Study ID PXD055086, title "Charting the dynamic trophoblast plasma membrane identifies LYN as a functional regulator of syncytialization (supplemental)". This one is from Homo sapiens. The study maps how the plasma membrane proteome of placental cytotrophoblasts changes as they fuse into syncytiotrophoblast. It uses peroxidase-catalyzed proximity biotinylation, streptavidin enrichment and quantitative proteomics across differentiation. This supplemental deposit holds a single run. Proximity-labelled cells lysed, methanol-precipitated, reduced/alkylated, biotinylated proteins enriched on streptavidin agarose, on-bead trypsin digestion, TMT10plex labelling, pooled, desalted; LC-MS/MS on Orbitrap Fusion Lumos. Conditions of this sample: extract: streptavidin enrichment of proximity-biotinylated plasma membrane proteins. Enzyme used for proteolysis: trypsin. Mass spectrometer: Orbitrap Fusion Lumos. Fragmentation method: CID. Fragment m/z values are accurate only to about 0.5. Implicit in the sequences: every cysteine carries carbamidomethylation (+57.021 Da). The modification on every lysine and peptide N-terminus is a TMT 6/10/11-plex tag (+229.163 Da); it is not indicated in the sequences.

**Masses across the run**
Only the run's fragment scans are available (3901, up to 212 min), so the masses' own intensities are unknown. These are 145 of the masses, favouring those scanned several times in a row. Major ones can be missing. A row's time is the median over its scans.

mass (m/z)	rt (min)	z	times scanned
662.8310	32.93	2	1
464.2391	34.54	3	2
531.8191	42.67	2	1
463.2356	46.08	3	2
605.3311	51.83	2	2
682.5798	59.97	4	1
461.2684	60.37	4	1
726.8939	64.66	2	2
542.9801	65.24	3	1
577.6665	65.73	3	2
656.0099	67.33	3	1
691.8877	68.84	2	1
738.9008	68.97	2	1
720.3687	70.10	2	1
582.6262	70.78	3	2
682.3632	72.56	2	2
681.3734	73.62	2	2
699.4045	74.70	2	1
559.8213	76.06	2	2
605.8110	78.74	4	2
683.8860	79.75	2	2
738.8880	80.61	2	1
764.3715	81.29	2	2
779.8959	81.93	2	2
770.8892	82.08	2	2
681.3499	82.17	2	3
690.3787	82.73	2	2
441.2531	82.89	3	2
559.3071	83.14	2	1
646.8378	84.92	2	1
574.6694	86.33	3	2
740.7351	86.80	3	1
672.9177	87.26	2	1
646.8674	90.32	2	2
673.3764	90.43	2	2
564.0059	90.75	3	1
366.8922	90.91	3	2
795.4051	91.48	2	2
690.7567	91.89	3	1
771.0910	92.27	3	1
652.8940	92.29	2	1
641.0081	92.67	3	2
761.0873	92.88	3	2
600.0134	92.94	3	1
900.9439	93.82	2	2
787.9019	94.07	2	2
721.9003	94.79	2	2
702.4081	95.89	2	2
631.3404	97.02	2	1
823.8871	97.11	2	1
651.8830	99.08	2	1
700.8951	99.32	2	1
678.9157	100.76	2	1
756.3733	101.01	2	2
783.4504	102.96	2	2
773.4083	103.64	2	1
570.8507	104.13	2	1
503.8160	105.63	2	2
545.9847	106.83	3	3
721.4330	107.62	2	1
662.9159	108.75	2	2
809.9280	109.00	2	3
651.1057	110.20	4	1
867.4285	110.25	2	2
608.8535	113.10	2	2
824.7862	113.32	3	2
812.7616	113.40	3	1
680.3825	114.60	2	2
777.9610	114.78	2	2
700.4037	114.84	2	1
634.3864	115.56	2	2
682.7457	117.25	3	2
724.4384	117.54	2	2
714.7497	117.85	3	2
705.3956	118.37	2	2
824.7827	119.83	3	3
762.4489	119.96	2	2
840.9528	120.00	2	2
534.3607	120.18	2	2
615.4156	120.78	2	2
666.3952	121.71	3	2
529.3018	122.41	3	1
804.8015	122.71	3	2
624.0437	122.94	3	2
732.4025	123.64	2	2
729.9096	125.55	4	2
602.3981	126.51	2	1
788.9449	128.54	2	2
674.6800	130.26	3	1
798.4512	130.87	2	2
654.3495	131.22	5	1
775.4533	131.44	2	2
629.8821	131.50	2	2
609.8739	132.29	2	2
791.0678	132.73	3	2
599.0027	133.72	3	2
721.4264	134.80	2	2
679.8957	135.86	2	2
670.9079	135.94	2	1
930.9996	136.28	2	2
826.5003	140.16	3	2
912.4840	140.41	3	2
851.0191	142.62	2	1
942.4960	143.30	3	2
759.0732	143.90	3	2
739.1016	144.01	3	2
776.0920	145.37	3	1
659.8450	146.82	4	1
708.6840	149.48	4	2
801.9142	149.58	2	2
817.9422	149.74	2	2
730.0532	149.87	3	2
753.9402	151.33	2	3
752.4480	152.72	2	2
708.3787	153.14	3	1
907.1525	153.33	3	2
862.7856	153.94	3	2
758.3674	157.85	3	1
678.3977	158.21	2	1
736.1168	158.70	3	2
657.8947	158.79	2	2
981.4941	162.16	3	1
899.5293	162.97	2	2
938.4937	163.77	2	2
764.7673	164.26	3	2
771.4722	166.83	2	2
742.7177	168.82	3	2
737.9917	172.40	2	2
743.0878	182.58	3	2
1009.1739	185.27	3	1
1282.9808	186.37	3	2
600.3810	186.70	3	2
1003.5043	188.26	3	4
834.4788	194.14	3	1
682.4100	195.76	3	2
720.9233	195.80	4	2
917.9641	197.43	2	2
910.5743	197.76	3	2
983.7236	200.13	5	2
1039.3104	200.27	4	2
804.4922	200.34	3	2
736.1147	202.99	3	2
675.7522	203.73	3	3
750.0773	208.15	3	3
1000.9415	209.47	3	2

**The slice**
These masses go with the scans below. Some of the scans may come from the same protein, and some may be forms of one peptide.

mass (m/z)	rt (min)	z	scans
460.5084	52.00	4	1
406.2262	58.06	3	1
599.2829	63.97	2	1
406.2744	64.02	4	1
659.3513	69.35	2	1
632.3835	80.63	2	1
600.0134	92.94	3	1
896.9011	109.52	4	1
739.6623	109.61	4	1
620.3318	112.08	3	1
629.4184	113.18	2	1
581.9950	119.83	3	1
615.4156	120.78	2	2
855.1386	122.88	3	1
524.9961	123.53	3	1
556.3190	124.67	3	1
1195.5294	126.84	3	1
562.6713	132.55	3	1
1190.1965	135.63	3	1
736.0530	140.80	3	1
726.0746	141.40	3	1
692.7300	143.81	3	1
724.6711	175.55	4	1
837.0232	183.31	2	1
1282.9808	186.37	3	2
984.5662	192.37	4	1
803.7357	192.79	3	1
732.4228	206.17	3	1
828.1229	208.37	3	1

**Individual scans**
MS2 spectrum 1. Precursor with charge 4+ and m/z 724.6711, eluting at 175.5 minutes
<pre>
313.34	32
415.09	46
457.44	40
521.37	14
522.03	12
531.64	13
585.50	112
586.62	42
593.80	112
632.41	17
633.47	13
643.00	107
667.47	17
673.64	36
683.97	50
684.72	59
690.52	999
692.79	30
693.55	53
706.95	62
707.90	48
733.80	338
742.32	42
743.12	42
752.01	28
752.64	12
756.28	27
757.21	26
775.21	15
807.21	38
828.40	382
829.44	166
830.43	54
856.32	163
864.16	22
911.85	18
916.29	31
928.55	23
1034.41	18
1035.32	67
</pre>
Best match: EIDEIVIELTVQVKPVTPVCR [very high, 99%]
Peaks accounted for:
y7	828.40
y8^2+	593.80
y9^2+	643.00
y10^2+	706.95
y12^2+	807.21
b6	928.55
b13^2+	856.32
b11-H2O^2+	733.80

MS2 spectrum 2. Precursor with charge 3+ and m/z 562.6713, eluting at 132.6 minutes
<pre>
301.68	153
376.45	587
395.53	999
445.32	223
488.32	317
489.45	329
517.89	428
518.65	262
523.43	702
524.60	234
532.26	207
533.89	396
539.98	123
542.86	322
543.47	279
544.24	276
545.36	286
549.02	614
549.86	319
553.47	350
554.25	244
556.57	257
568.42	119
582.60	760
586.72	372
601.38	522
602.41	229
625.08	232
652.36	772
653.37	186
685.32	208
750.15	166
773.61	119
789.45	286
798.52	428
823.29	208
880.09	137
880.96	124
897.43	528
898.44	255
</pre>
Best match: EGVLGLVHEFK [very high, 99%]
Peaks accounted for:
y1	376.45
y2	523.43
y3	652.36
y4	789.45
y4^2+	395.53
y8^2+	586.72
b5	685.32
b6	798.52
b7	897.43
b8^2+	517.89
b9^2+	582.60
y2 isotope	524.60
y3 isotope	653.37
b7 isotope	898.44

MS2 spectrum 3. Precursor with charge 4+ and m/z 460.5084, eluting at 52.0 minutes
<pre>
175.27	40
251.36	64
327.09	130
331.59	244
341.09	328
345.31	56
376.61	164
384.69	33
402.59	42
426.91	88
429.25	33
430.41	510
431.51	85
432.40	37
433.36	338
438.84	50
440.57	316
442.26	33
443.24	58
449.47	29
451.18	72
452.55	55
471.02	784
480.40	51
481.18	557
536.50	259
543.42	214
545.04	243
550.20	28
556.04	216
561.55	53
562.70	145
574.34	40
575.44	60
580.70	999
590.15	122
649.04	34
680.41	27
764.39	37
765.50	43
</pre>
Best match: AEIHAQPSDKER [very high, 99%]
Peaks accounted for:
y1	175.27
y6^2+	481.18
y7^2+	545.04
y8^2+	580.70
y9^2+	649.04
y9^3+	433.36
y10^3+	471.02
b2	430.41
b3	543.42
b4	680.41
b4^2+	341.09
b5^2+	376.61
b6^2+	440.57
b9^2+	590.15
b11^3+	556.04
y3^2+ or b4-H2O^2+	331.59
b2 isotope	431.51

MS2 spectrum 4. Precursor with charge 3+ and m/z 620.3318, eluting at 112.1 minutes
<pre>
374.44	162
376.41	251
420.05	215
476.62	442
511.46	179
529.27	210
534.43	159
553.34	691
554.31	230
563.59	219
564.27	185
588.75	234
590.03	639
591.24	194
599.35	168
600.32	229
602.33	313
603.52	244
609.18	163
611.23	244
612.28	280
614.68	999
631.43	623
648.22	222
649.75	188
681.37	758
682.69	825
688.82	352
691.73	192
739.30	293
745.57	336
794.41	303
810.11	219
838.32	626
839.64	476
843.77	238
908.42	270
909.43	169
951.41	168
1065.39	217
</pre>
Best match: GYECVLNIQGAIHR [high, 90%]
Peaks accounted for:
y5	553.34
y6	681.37
y7	794.41
y8	908.42
y9^2+	511.46
y10^3+	374.44
b4	739.30
b5	838.32
b6	951.41
b7	1065.39
b8^2+	590.03
b10^2+	682.69
precursor-H2O^3+	614.68
y5 isotope	554.31
y8 isotope	909.43

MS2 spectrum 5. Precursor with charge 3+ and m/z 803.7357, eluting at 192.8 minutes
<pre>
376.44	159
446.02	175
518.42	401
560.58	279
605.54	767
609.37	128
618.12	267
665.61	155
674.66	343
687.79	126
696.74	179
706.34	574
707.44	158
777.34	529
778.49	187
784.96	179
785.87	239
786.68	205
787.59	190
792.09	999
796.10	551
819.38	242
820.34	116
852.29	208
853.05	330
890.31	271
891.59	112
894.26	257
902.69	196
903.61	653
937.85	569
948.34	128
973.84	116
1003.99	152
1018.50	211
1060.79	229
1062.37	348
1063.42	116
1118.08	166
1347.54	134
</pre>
Best match: EAFAELQTDINELTSDLDR [very high, 99%]
Peaks accounted for:
y4	518.42
y5	605.54
y6	706.34
y7	819.38
y8	948.34
y9	1062.37
y12^2+	696.74
b5	777.34
b6	890.31
b7	1018.50
b9^2+	618.12
b10	1347.54
b10^2+	674.66
b12^2+	796.10
b13^2+	852.29
b16^2+	1003.99
b17^2+	1060.79
b18^2+	1118.08
y6 isotope	707.44
b5 isotope	778.49
y7 isotope	820.34
y9 isotope	1063.42

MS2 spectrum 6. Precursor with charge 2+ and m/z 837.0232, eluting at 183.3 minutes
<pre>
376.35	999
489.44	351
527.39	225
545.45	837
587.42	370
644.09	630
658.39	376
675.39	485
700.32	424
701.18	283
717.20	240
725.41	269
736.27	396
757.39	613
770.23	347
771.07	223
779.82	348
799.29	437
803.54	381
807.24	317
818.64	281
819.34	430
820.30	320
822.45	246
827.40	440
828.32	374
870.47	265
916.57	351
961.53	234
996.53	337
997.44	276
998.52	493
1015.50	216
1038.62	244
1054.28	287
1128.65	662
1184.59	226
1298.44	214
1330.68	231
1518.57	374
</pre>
Best match: LSDIVIQWLK [very high, 99%]
Peaks accounted for:
y1	376.35
y2	489.44
y3	675.39
y4	803.54
y5	916.57
y6	1015.50
y7	1128.65
y9	1330.68
b3	545.45
b4	658.39
b5	757.39
b6	870.47
b7	998.52
b8	1184.59
b3-H2O	527.39

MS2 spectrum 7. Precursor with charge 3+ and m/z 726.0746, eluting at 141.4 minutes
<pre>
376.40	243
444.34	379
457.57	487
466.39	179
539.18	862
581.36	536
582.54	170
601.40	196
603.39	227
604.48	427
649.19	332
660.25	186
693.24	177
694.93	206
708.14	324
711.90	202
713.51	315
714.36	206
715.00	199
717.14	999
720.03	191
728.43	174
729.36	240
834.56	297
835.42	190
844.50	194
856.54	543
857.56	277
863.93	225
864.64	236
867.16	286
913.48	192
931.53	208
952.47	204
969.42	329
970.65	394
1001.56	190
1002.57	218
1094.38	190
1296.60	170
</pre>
Best match: TQSGLQSYLLQFHGLVR [very high, 99%]
Peaks accounted for:
y4	444.34
y5	581.36
y6	728.43
y7	856.54
b4	603.39
b6	844.50
b7	931.53
b7^2+	466.39
b9^2+	604.48
b13^2+	867.16
b16^2+	1001.56
b7-H2O	913.48
y5 isotope	582.54
y7 isotope	857.56

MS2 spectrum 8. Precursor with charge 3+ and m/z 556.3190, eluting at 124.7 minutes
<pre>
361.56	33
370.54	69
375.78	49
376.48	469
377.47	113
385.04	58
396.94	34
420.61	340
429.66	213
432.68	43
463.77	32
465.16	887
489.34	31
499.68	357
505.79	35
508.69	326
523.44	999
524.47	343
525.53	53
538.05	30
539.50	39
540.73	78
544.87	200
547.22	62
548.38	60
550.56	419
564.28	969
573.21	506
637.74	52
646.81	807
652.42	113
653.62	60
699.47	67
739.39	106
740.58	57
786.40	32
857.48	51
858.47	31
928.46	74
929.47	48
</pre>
Best match: GLGEISAASEFK [very high, 99%]
Peaks accounted for:
y1	376.48
y2	523.44
y3	652.42
y4	739.39
b5	699.47
b6	786.40
b7	857.48
b7^2+	429.66
b8	928.46
b8^2+	465.16
b9^2+	508.69
b10^2+	573.21
b11^2+	646.81
b7-H2O^2+	420.61
precursor-H2O^3+	550.56
y1 isotope	377.47
y2 isotope	524.47
y4 isotope	740.58
b7 isotope	858.47
b8 isotope	929.47

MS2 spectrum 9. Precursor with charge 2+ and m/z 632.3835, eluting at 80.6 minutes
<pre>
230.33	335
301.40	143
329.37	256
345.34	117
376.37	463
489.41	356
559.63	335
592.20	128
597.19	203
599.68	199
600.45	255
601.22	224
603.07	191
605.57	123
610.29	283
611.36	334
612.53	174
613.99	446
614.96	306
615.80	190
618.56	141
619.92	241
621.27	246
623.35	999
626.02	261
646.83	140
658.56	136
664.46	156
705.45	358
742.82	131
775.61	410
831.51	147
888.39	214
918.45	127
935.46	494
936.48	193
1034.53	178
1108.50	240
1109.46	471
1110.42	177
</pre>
Best match: VTESEIK [very high, 98%]
Peaks accounted for:
y1	376.37
y2	489.41
y3	618.56
y4	705.45
y6	935.46
b1	329.37
b3	559.63
b5	775.61
b6	888.39
y3-H2O	600.45
a1	301.40
precursor-H2O^2+	623.35
y6 isotope	936.48

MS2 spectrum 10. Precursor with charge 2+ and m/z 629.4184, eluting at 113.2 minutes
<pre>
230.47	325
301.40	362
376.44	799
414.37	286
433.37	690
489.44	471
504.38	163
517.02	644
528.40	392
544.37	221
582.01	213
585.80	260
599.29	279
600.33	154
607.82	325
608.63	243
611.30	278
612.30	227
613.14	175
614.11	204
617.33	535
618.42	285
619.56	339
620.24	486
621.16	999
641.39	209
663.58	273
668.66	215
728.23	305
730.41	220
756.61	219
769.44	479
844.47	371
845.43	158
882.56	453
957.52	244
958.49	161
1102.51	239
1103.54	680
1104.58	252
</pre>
Best match: AINLQIK [very high, 99%]
Peaks accounted for:
y1	376.44
y2	489.44
y3	617.33
y4	730.41
y5	844.47
y6	957.52
b1	301.40
b2	414.37
b3	528.40
b4	641.39
b5	769.44
b6	882.56
y3-H2O	599.29
precursor-H2O^2+	620.24
y3 isotope	618.42
y5 isotope	845.43
y6 isotope	958.49

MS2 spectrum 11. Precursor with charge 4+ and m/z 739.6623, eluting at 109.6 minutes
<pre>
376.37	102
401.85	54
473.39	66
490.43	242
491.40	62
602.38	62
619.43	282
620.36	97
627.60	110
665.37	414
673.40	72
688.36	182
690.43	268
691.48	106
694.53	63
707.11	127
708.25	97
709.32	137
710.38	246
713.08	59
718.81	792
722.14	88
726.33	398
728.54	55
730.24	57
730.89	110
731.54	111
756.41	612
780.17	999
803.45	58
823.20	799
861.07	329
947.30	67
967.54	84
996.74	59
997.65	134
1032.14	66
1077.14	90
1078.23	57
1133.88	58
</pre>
Best match: KVDKNDEAEYICIAENK [very high, 99%]
Peaks accounted for:
y1	376.37
y2	490.43
y3	619.43
y4	690.43
y5	803.45
b6^2+	694.53
b10^3+	627.60
b11^3+	665.37
b12^2+	1077.14
b12^3+	718.81
b13^2+	1133.88
b13^3+	756.41
b14^3+	780.17
b15^3+	823.20
b16^3+	861.07
y2-NH3	473.39
y3-NH3	602.38
y4-NH3	673.40
y2 isotope	491.40
y4 isotope	691.48

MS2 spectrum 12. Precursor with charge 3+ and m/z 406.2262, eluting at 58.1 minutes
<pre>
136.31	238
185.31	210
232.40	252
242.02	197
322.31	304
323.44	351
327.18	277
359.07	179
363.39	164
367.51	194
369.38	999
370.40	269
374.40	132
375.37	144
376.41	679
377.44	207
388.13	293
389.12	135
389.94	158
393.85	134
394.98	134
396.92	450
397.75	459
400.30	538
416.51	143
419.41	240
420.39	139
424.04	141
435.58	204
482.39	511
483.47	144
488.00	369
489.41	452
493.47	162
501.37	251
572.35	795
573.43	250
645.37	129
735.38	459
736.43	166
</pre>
Best match: EAAAYLHGR [very high, 99%]
Peaks accounted for:
y2	232.40
y3	369.38
y3^2+	185.31
y4	482.39
y4^2+	242.02
y5	645.37
y5^2+	323.44
b3	501.37
b4	572.35
b5	735.38
b7^2+	493.47
precursor-H2O^3+	400.30
imm. Y	136.31
y3 isotope	370.40
y4 isotope	483.47
b4 isotope	573.43
b5 isotope	736.43

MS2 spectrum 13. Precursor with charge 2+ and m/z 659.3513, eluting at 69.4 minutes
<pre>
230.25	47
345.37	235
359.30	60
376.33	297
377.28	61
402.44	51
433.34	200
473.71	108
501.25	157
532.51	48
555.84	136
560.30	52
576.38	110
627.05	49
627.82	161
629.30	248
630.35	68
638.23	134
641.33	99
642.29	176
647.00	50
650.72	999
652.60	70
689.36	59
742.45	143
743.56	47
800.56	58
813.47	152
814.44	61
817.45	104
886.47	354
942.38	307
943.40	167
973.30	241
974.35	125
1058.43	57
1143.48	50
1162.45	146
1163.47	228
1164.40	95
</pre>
Best match: DGVQLAESNR [very high, 99%]
Peaks accounted for:
y3	376.33
y5	576.38
y6	689.36
y7	817.45
y9	973.30
b2	402.44
b3	501.25
b4	629.30
b5	742.45
b6	813.47
b7	942.38
b9	1143.48
y3-NH3	359.30
y7-NH3	800.56
b1 or y6^2+	345.37
precursor-H2O^2+	650.72
y3 isotope	377.28
b4 isotope	630.35
b5 isotope	743.56
b6 isotope	814.44
b7 isotope	943.40
y9 isotope	974.35

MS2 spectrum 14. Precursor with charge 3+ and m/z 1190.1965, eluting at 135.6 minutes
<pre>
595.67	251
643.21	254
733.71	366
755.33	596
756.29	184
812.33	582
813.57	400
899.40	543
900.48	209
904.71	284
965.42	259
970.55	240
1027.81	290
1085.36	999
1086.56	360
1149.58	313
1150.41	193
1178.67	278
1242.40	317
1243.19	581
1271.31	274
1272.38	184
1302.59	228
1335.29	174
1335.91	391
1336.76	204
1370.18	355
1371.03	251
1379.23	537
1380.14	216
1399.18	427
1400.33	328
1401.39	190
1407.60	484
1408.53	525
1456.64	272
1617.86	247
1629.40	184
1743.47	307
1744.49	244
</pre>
Best match: GFTMIGEHSIYCTVNNDEGEWSGPPPECR [very high, 99%]
Peaks accounted for:
y6	755.33
y7	812.33
y8	899.40
y9	1085.36
y11	1271.31
y14	1629.40
y15	1743.47
b7	965.42
b9^2+	595.67
b11^2+	733.71
b15^2+	970.55
b16^2+	1027.81
b18^2+	1149.58
b20^2+	1242.40
b21^2+	1335.91
b22^2+	1379.23
b23^2+	1407.60
b24^2+	1456.64
b27^2+	1617.86
b22-H2O^2+	1370.18
b10 or y22^2+	1302.59
y6 isotope	756.29
y8 isotope	900.48
y11 isotope	1272.38
y15 isotope	1744.49

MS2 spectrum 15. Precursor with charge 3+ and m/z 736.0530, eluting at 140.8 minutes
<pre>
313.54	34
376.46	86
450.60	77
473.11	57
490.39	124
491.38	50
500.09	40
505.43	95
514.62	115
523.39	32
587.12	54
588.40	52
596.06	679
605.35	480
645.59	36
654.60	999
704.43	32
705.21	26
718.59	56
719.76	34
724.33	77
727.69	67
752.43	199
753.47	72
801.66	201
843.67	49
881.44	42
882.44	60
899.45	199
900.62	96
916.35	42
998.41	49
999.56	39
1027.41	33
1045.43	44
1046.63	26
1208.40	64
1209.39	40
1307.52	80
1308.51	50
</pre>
Best match: IQDEQTTYVFFDNK [very high, 99%]
Peaks accounted for:
y1	376.46
y2	490.39
y3	605.35
y4	752.43
y5	899.45
y6	998.41
b7	1045.43
b7^2+	523.39
b9	1307.52
b9^2+	654.60
b11^2+	801.66
y3-NH3	588.40
y5-H2O	881.44
y5-NH3	882.44
b7-H2O^2+	514.62
b8-H2O^2+	596.06
y2 isotope	491.38
y4 isotope	753.47
y5 isotope	900.62
y6 isotope	999.56
b7 isotope	1046.63
b9 isotope	1308.51

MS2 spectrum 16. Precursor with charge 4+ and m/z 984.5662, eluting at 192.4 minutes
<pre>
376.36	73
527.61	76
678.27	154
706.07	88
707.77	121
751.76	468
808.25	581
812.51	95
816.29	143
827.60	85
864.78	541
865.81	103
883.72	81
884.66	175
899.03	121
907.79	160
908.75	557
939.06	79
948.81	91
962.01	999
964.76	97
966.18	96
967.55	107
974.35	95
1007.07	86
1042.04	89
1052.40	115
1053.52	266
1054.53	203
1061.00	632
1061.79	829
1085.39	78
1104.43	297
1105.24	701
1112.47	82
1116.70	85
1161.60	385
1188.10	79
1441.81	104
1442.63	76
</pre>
Best match: FIYYPNPTFELLSPTGVLDQKPGSPIILK [high, 90%]
Peaks accounted for:
y1	376.36
y5	812.51
y8	1053.52
y8^2+	527.61
y9^2+	706.07
y11^2+	827.60
y14^2+	962.01
y16^2+	1061.00
y16^3+	707.77
y17^2+	1104.43
y18^2+	1161.60
b4	816.29
b15^2+	1007.07
b17^2+	1085.39
b21^2+	1441.81
y8 isotope	1054.53

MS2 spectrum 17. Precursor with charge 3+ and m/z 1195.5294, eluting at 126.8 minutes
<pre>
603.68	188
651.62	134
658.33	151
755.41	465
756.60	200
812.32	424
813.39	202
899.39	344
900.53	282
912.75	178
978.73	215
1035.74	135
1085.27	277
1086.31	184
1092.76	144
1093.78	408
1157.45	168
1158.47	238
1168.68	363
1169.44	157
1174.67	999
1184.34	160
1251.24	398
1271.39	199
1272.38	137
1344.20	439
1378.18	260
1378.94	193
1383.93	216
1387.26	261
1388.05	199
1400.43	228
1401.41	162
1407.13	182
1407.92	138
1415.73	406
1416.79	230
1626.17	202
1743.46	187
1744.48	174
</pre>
Compared with scan 14, the neutral mass is about 16.00 Da heavier. The peaks in common include that scan's y6, y7, y8, y9, y11 and y15. Shifted by that mass, divided by the ion's charge: scan 14's b9^2+ to 603.68, b15^2+ to 978.73, b16^2+ to 1035.74, b18^2+ to 1157.45, b22^2+ to 1387.26.
Best match: GFTM[+15.9949]IGEHSIYCTVNNDEGEWSGPPPECR [high, 90%]
Peaks accounted for:
y5	658.33
y6	755.41
y7	812.32
y8	899.39
y9	1085.27
y11	1271.39
y12	1400.43
y15	1743.46
b9^2+	603.68
b15^2+	978.73
b16^2+	1035.74
b17^2+	1092.76
b18^2+	1157.45
b22^2+	1387.26
b23^2+	1415.73
b27^2+	1626.17
b22-H2O^2+	1378.18
y6 isotope	756.60
y7 isotope	813.39
y9 isotope	1086.31
y11 isotope	1272.38
y12 isotope	1401.41
y15 isotope	1744.48

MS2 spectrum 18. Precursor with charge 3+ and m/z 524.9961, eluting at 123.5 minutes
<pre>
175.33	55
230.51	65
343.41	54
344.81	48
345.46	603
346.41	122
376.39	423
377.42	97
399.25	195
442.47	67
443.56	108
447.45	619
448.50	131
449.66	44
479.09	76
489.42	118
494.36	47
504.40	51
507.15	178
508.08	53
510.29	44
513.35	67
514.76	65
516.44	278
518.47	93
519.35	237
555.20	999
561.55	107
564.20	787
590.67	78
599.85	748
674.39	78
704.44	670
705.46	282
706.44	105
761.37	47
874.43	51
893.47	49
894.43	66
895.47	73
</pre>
Best match: DILLISQNAK [moderate, 75%]; else none of these [very low, 25%]
Peaks accounted for:
y1	376.39
y2	447.45
y3	561.55
b5^2+	399.25
b7^2+	507.15
b8^2+	564.20
b9^2+	599.85
b8-H2O^2+	555.20
b9-H2O^2+	590.67
b1 or y4^2+	345.46
precursor-H2O^3+	519.35
y1 isotope	377.42
y2 isotope	448.50

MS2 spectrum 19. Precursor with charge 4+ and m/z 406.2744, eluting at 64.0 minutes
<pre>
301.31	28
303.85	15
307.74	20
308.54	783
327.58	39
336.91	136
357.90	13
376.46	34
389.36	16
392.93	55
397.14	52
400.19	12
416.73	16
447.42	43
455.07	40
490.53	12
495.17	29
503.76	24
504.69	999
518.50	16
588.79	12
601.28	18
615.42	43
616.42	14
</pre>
Best match: KLHAVPAAK [very high, 99%]
Peaks accounted for:
y1	376.46
y2	447.42
y4	615.42
b4^2+	455.07
b5^2+	504.69
b5^3+	336.91
y4^2+ or y7^3+	308.54
y4 isotope	616.42

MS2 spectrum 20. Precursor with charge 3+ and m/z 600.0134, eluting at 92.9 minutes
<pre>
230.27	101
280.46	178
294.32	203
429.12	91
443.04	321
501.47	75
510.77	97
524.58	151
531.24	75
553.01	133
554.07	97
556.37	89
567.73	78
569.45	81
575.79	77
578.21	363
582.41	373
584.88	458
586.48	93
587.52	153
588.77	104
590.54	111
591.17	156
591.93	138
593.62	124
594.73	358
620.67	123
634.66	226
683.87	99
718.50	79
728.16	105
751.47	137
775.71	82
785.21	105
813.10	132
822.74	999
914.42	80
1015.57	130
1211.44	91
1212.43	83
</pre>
Best match: KPAEYGYVSLGR [very high, 99%]
Peaks accounted for:
y5	531.24
y7	751.47
y8	914.42
y11	1211.44
b1	587.52
b1^2+	294.32
b4^2+	443.04
b5^2+	524.58
b6^2+	553.01
b7^2+	634.66
b8^2+	683.87
b9-H2O^2+	718.50
y11 isotope	1212.43

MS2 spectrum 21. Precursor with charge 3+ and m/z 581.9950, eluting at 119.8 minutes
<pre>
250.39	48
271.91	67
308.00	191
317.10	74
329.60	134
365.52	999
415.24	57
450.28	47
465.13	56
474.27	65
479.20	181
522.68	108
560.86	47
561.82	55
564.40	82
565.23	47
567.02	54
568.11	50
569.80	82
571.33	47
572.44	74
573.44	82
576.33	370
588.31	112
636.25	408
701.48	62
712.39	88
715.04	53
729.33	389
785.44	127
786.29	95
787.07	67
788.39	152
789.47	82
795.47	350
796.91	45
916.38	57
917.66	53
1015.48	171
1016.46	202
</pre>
Best match: LRDDVQSINWLR [very high, 99%]
Peaks accounted for:
y3	474.27
y4	588.31
y6	788.39
y7	916.38
y8	1015.48
b2^2+	250.39
b3^2+	308.00
b4	729.33
b4^2+	365.52
b6^2+	479.20
b7^2+	522.68
b9^2+	636.25
b11^2+	785.44
y4-NH3	571.33
b4-NH3	712.39
b8-H2O^2+	569.80
precursor-H2O^3+	576.33
y6 isotope	789.47

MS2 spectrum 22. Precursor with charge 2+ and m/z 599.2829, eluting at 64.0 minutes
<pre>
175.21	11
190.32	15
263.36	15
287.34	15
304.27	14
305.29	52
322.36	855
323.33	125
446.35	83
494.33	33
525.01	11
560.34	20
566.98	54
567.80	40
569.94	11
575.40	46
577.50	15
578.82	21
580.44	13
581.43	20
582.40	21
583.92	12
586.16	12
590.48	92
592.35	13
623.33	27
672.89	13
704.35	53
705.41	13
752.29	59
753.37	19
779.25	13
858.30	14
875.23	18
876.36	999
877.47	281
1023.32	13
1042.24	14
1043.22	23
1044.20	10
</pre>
Best match: TDEEGDFR [very high, 99%]
Peaks accounted for:
y1	175.21
y2	322.36
y4	494.33
y5	623.33
y6	752.29
b2	446.35
b3	575.40
b4	704.35
b6	876.36
y2-NH3	305.29
precursor-H2O^2+	590.48
b4 isotope	705.41
y6 isotope	753.37
b6 isotope	877.47

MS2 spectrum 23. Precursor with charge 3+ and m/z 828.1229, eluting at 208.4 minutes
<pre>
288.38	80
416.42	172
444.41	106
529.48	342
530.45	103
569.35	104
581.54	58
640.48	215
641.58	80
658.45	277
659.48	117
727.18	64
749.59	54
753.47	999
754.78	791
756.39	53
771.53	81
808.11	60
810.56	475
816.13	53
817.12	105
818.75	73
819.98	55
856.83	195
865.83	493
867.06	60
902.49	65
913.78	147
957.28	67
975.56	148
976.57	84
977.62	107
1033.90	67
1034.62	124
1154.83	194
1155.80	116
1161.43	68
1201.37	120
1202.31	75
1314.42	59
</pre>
Best match: DVPVIPLDQDWFGLELQLR [very high, 99%]
Peaks accounted for:
y2	288.38
y3	416.42
y4	529.48
y5	658.45
y6	771.53
y8	975.56
y9^2+	581.54
y13^2+	817.12
y14^2+	865.83
b2	444.41
b4	640.48
b5	753.47
b11^2+	754.78
b15^2+	977.62
b18^2+	1154.83
y7-H2O	810.56
y13-H2O^2+	808.11
b13^2+ or y14-H2O^2+	856.83
y4 isotope	530.45
b4 isotope	641.58
y5 isotope	659.48
y8 isotope	976.57

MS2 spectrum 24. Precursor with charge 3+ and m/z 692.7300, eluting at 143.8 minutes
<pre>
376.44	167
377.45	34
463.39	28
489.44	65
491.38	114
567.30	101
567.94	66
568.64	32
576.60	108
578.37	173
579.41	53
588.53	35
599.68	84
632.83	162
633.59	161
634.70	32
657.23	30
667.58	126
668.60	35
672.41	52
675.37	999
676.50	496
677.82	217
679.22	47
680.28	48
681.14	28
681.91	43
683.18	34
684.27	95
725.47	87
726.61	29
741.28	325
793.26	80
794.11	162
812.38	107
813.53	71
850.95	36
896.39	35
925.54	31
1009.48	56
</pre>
Best match: ALNAPPGTSLISFSDK [very high, 99%]
Peaks accounted for:
y1	376.44
y2	491.38
y3	578.37
y4	725.47
y5	812.38
y6	925.54
y6^2+	463.39
b10^2+	576.60
b11^2+	632.83
b10-H2O^2+	567.30
b12-H2O^2+	667.58
b13-H2O^2+	741.28
b14^2+ or b6	793.26
y1 isotope	377.45
y3 isotope	579.41
y4 isotope	726.61
y5 isotope	813.53

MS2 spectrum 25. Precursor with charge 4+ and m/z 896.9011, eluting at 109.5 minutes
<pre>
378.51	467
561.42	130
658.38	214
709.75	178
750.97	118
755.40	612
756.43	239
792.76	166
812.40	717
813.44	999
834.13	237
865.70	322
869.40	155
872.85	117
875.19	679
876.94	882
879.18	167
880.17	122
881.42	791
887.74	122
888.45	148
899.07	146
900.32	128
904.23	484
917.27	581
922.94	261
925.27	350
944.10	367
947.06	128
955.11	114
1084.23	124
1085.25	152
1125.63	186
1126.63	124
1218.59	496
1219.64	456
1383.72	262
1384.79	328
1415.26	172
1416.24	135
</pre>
Same neutral mass as scan 17, at another charge, but 17 min earlier. The peaks in common include scan 17's y5, y6 and y7.
Best match: GFTM[+15.9949]IGEHSIYCTVNNDEGEWSGPPPECR [high, 85%]; else none of these [very low, 15%]
Peaks accounted for:
y4	561.42
y5	658.38
y6	755.40
y6^2+	378.51
y7	812.40
y15^2+	872.85
y12-NH3	1383.72
b17-H2O^2+	1084.23
y6 isotope	756.43

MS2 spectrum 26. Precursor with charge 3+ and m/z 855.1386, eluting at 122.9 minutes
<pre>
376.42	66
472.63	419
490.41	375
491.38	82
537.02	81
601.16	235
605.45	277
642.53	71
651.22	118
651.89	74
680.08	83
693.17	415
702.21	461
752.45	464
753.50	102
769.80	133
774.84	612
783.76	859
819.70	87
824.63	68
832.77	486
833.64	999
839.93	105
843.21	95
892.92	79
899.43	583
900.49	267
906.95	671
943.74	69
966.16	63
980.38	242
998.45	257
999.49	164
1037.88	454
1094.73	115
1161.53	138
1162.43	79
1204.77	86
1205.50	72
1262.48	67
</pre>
Compared with scan 15, this peptide measures about 357.26 Da heavier. The peaks in common include that scan's y1, y2, y3, y4, y5 and y6. Moved by the same mass, divided by the ion's charge: scan 15's b7^2+ to 702.21 (b8^2+ here), b9^2+ to 832.77 (b10^2+ here).
Best match: KIQDEQTTYVFFDNK [very high, 99%]
Peaks accounted for:
y1	376.42
y2	490.41
y3	605.45
y4	752.45
y5	899.43
y6	998.45
y7	1161.53
y8	1262.48
b4	943.74
b4^2+	472.63
b5^2+	537.02
b6^2+	601.16
b7^2+	651.22
b8^2+	702.21
b9^2+	783.76
b10^2+	832.77
b11^2+	906.95
b13^2+	1037.88
b14^2+	1094.73
b7-H2O^2+	642.53
b8-H2O^2+	693.17
y2 isotope	491.38
y4 isotope	753.50
y5 isotope	900.49
y6 isotope	999.49
y7 isotope	1162.43

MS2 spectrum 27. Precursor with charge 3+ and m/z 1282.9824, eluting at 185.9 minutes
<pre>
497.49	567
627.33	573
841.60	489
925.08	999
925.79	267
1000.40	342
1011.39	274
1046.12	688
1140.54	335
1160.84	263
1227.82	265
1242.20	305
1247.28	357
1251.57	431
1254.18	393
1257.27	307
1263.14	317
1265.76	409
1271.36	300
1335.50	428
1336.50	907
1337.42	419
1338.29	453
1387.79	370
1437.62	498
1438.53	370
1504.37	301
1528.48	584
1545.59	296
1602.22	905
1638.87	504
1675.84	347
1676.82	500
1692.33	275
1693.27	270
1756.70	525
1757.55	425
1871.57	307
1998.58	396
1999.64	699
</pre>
Best match: APVPIDDNFCGLDINQPLGGSTPVEGLTLYTTSR [high, 90%]
Peaks accounted for:
y5	627.33
y7	841.60
y9	1011.39
y10	1140.54
y12	1336.50
y13	1437.62
y16	1638.87
y18^2+	925.08
y20^2+	1046.12
y31^2+	1675.84
b12	1528.48
b14	1756.70
b30^2+	1692.33
b22-H2O^2+	1247.28
b28-H2O^2+ or b28-NH3^2+	1545.59
y12 isotope	1337.42
y13 isotope	1438.53
b14 isotope	1757.55

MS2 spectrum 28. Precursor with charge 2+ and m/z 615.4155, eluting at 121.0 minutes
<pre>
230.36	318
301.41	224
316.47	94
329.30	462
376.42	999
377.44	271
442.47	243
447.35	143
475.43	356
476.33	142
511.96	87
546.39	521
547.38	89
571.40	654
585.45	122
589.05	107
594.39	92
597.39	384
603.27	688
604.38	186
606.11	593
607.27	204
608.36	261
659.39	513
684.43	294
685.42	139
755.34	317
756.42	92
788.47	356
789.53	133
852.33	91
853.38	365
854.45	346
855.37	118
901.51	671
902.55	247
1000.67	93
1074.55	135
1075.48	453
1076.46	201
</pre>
Best match: VIELAVK [very high, 99%]
Peaks accounted for:
y1	376.42
y2	475.43
y3	546.39
y4	659.39
y5	788.47
y6	901.51
b1	329.30
b3	571.40
b4	684.43
b5	755.34
a1	301.41
b2 or y6-H2O^2+	442.47
precursor-H2O^2+	606.11
y1 isotope	377.44
y2 isotope	476.33
y3 isotope	547.38
b4 isotope	685.42
b5 isotope	756.42
y5 isotope	789.53
y6 isotope	902.55

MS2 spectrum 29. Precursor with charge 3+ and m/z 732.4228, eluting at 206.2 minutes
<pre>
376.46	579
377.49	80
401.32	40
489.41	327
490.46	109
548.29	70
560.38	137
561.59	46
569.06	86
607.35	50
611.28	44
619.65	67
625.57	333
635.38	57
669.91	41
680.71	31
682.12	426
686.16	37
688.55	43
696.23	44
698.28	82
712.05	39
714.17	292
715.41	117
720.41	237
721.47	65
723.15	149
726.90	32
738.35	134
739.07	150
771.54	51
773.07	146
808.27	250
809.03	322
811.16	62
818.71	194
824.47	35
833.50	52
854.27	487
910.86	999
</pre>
Best match: ETVGEPFFLLLCAIK [high, 90%]
Peaks accounted for:
y1	376.46
y2	489.41
y3	560.38
y4	720.41
y5	833.50
b8^2+	569.06
b9^2+	625.57
b10^2+	682.12
b11^2+	738.35
b12^2+	818.71
b13^2+	854.27
b14^2+	910.86
b6-H2O	824.47
y1 isotope	377.49
y2 isotope	490.46
y4 isotope	721.47

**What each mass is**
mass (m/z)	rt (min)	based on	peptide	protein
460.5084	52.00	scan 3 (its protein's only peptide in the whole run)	AEIHAQPSDKER	ITGA6 (or a close relative) (rests on one peptide)
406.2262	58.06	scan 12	EAAAYLHGR	AGXT
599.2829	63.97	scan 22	TDEEGDFR	JAM3
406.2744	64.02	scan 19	KLHAVPAAK	FGFR1
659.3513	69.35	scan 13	DGVQLAESNR	FGFR1
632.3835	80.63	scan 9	VTESEIK	VTCN1
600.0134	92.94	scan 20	KPAEYGYVSLGR	CEBPB
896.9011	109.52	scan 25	GFTM[+15.9949]IGEHSIYCTVNNDEGEWSGPPPECR	CD55
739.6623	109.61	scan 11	KVDKNDEAEYICIAENK	NCAM1
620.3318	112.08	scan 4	GYECVLNIQGAIHR	PLXNA2
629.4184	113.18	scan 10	AINLQIK	PLXNA2
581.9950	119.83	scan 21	LRDDVQSINWLR	FGFR1
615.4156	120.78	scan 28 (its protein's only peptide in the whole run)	VIELAVK	OXNAD1 (rests on one peptide)
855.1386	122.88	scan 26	KIQDEQTTYVFFDNK	JAM3
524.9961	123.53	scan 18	DILLISQNAK (uncertain)	-
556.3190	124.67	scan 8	GLGEISAASEFK	NCAM1
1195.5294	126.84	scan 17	GFTM[+15.9949]IGEHSIYCTVNNDEGEWSGPPPECR	CD55
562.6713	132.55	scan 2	EGVLGLVHEFK	VTCN1
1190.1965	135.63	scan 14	GFTMIGEHSIYCTVNNDEGEWSGPPPECR	CD55
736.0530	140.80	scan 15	IQDEQTTYVFFDNK	JAM3
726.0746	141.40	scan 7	TQSGLQSYLLQFHGLVR	PROCR
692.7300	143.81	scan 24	ALNAPPGTSLISFSDK	AGXT
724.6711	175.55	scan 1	EIDEIVIELTVQVKPVTPVCR	JAM3
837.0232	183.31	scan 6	LSDIVIQWLK	VTCN1
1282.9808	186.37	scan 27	APVPIDDNFCGLDINQPLGGSTPVEGLTLYTTSR	PLXNA2
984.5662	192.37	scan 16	FIYYPNPTFELLSPTGVLDQKPGSPIILK	PLXNA2
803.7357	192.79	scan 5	EAFAELQTDINELTSDLDR	PLXNA2
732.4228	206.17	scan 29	ETVGEPFFLLLCAIK	PLXND1
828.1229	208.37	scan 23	DVPVIPLDQDWFGLELQLR	PLXNA2

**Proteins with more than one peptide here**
- Scans 1, 15, 22 and 26: 4 peptides of Junctional adhesion molecule C (JAM3, Q9BX67). These scans cover residues 69-83, 125-145 and 296-303 of its 310 residues.
- Scans 2, 6 and 9: 3 peptides of V-set domain-containing T-cell activation inhibitor 1 (VTCN1, Q7Z7D3). These scans cover residues 64-84 and 240-246 of its 282 residues.
- Scans 4, 5, 10, 16, 23 and 27: 6 peptides of Plexin-A2 (PLXNA2, O75051). These scans cover residues 362-368, 396-429, 620-638, 736-749, 1137-1165 and 1291-1309 of its 1894 residues.
- Scans 8 and 11: 2 peptides of Neural cell adhesion molecule 1 (NCAM1, P13591). These scans cover residues 276-292 and 593-604 of its 858 residues.
- Scans 12 and 24: 2 peptides of Alanine--glyoxylate aminotransferase (AGXT, P21549). These scans cover residues 210-225 and 293-301 of its 392 residues.
- Scans 13, 19 and 21: 3 peptides of Fibroblast growth factor receptor 1 (FGFR1, P11362). These scans cover residues 57-78 and 164-172 of its 822 residues.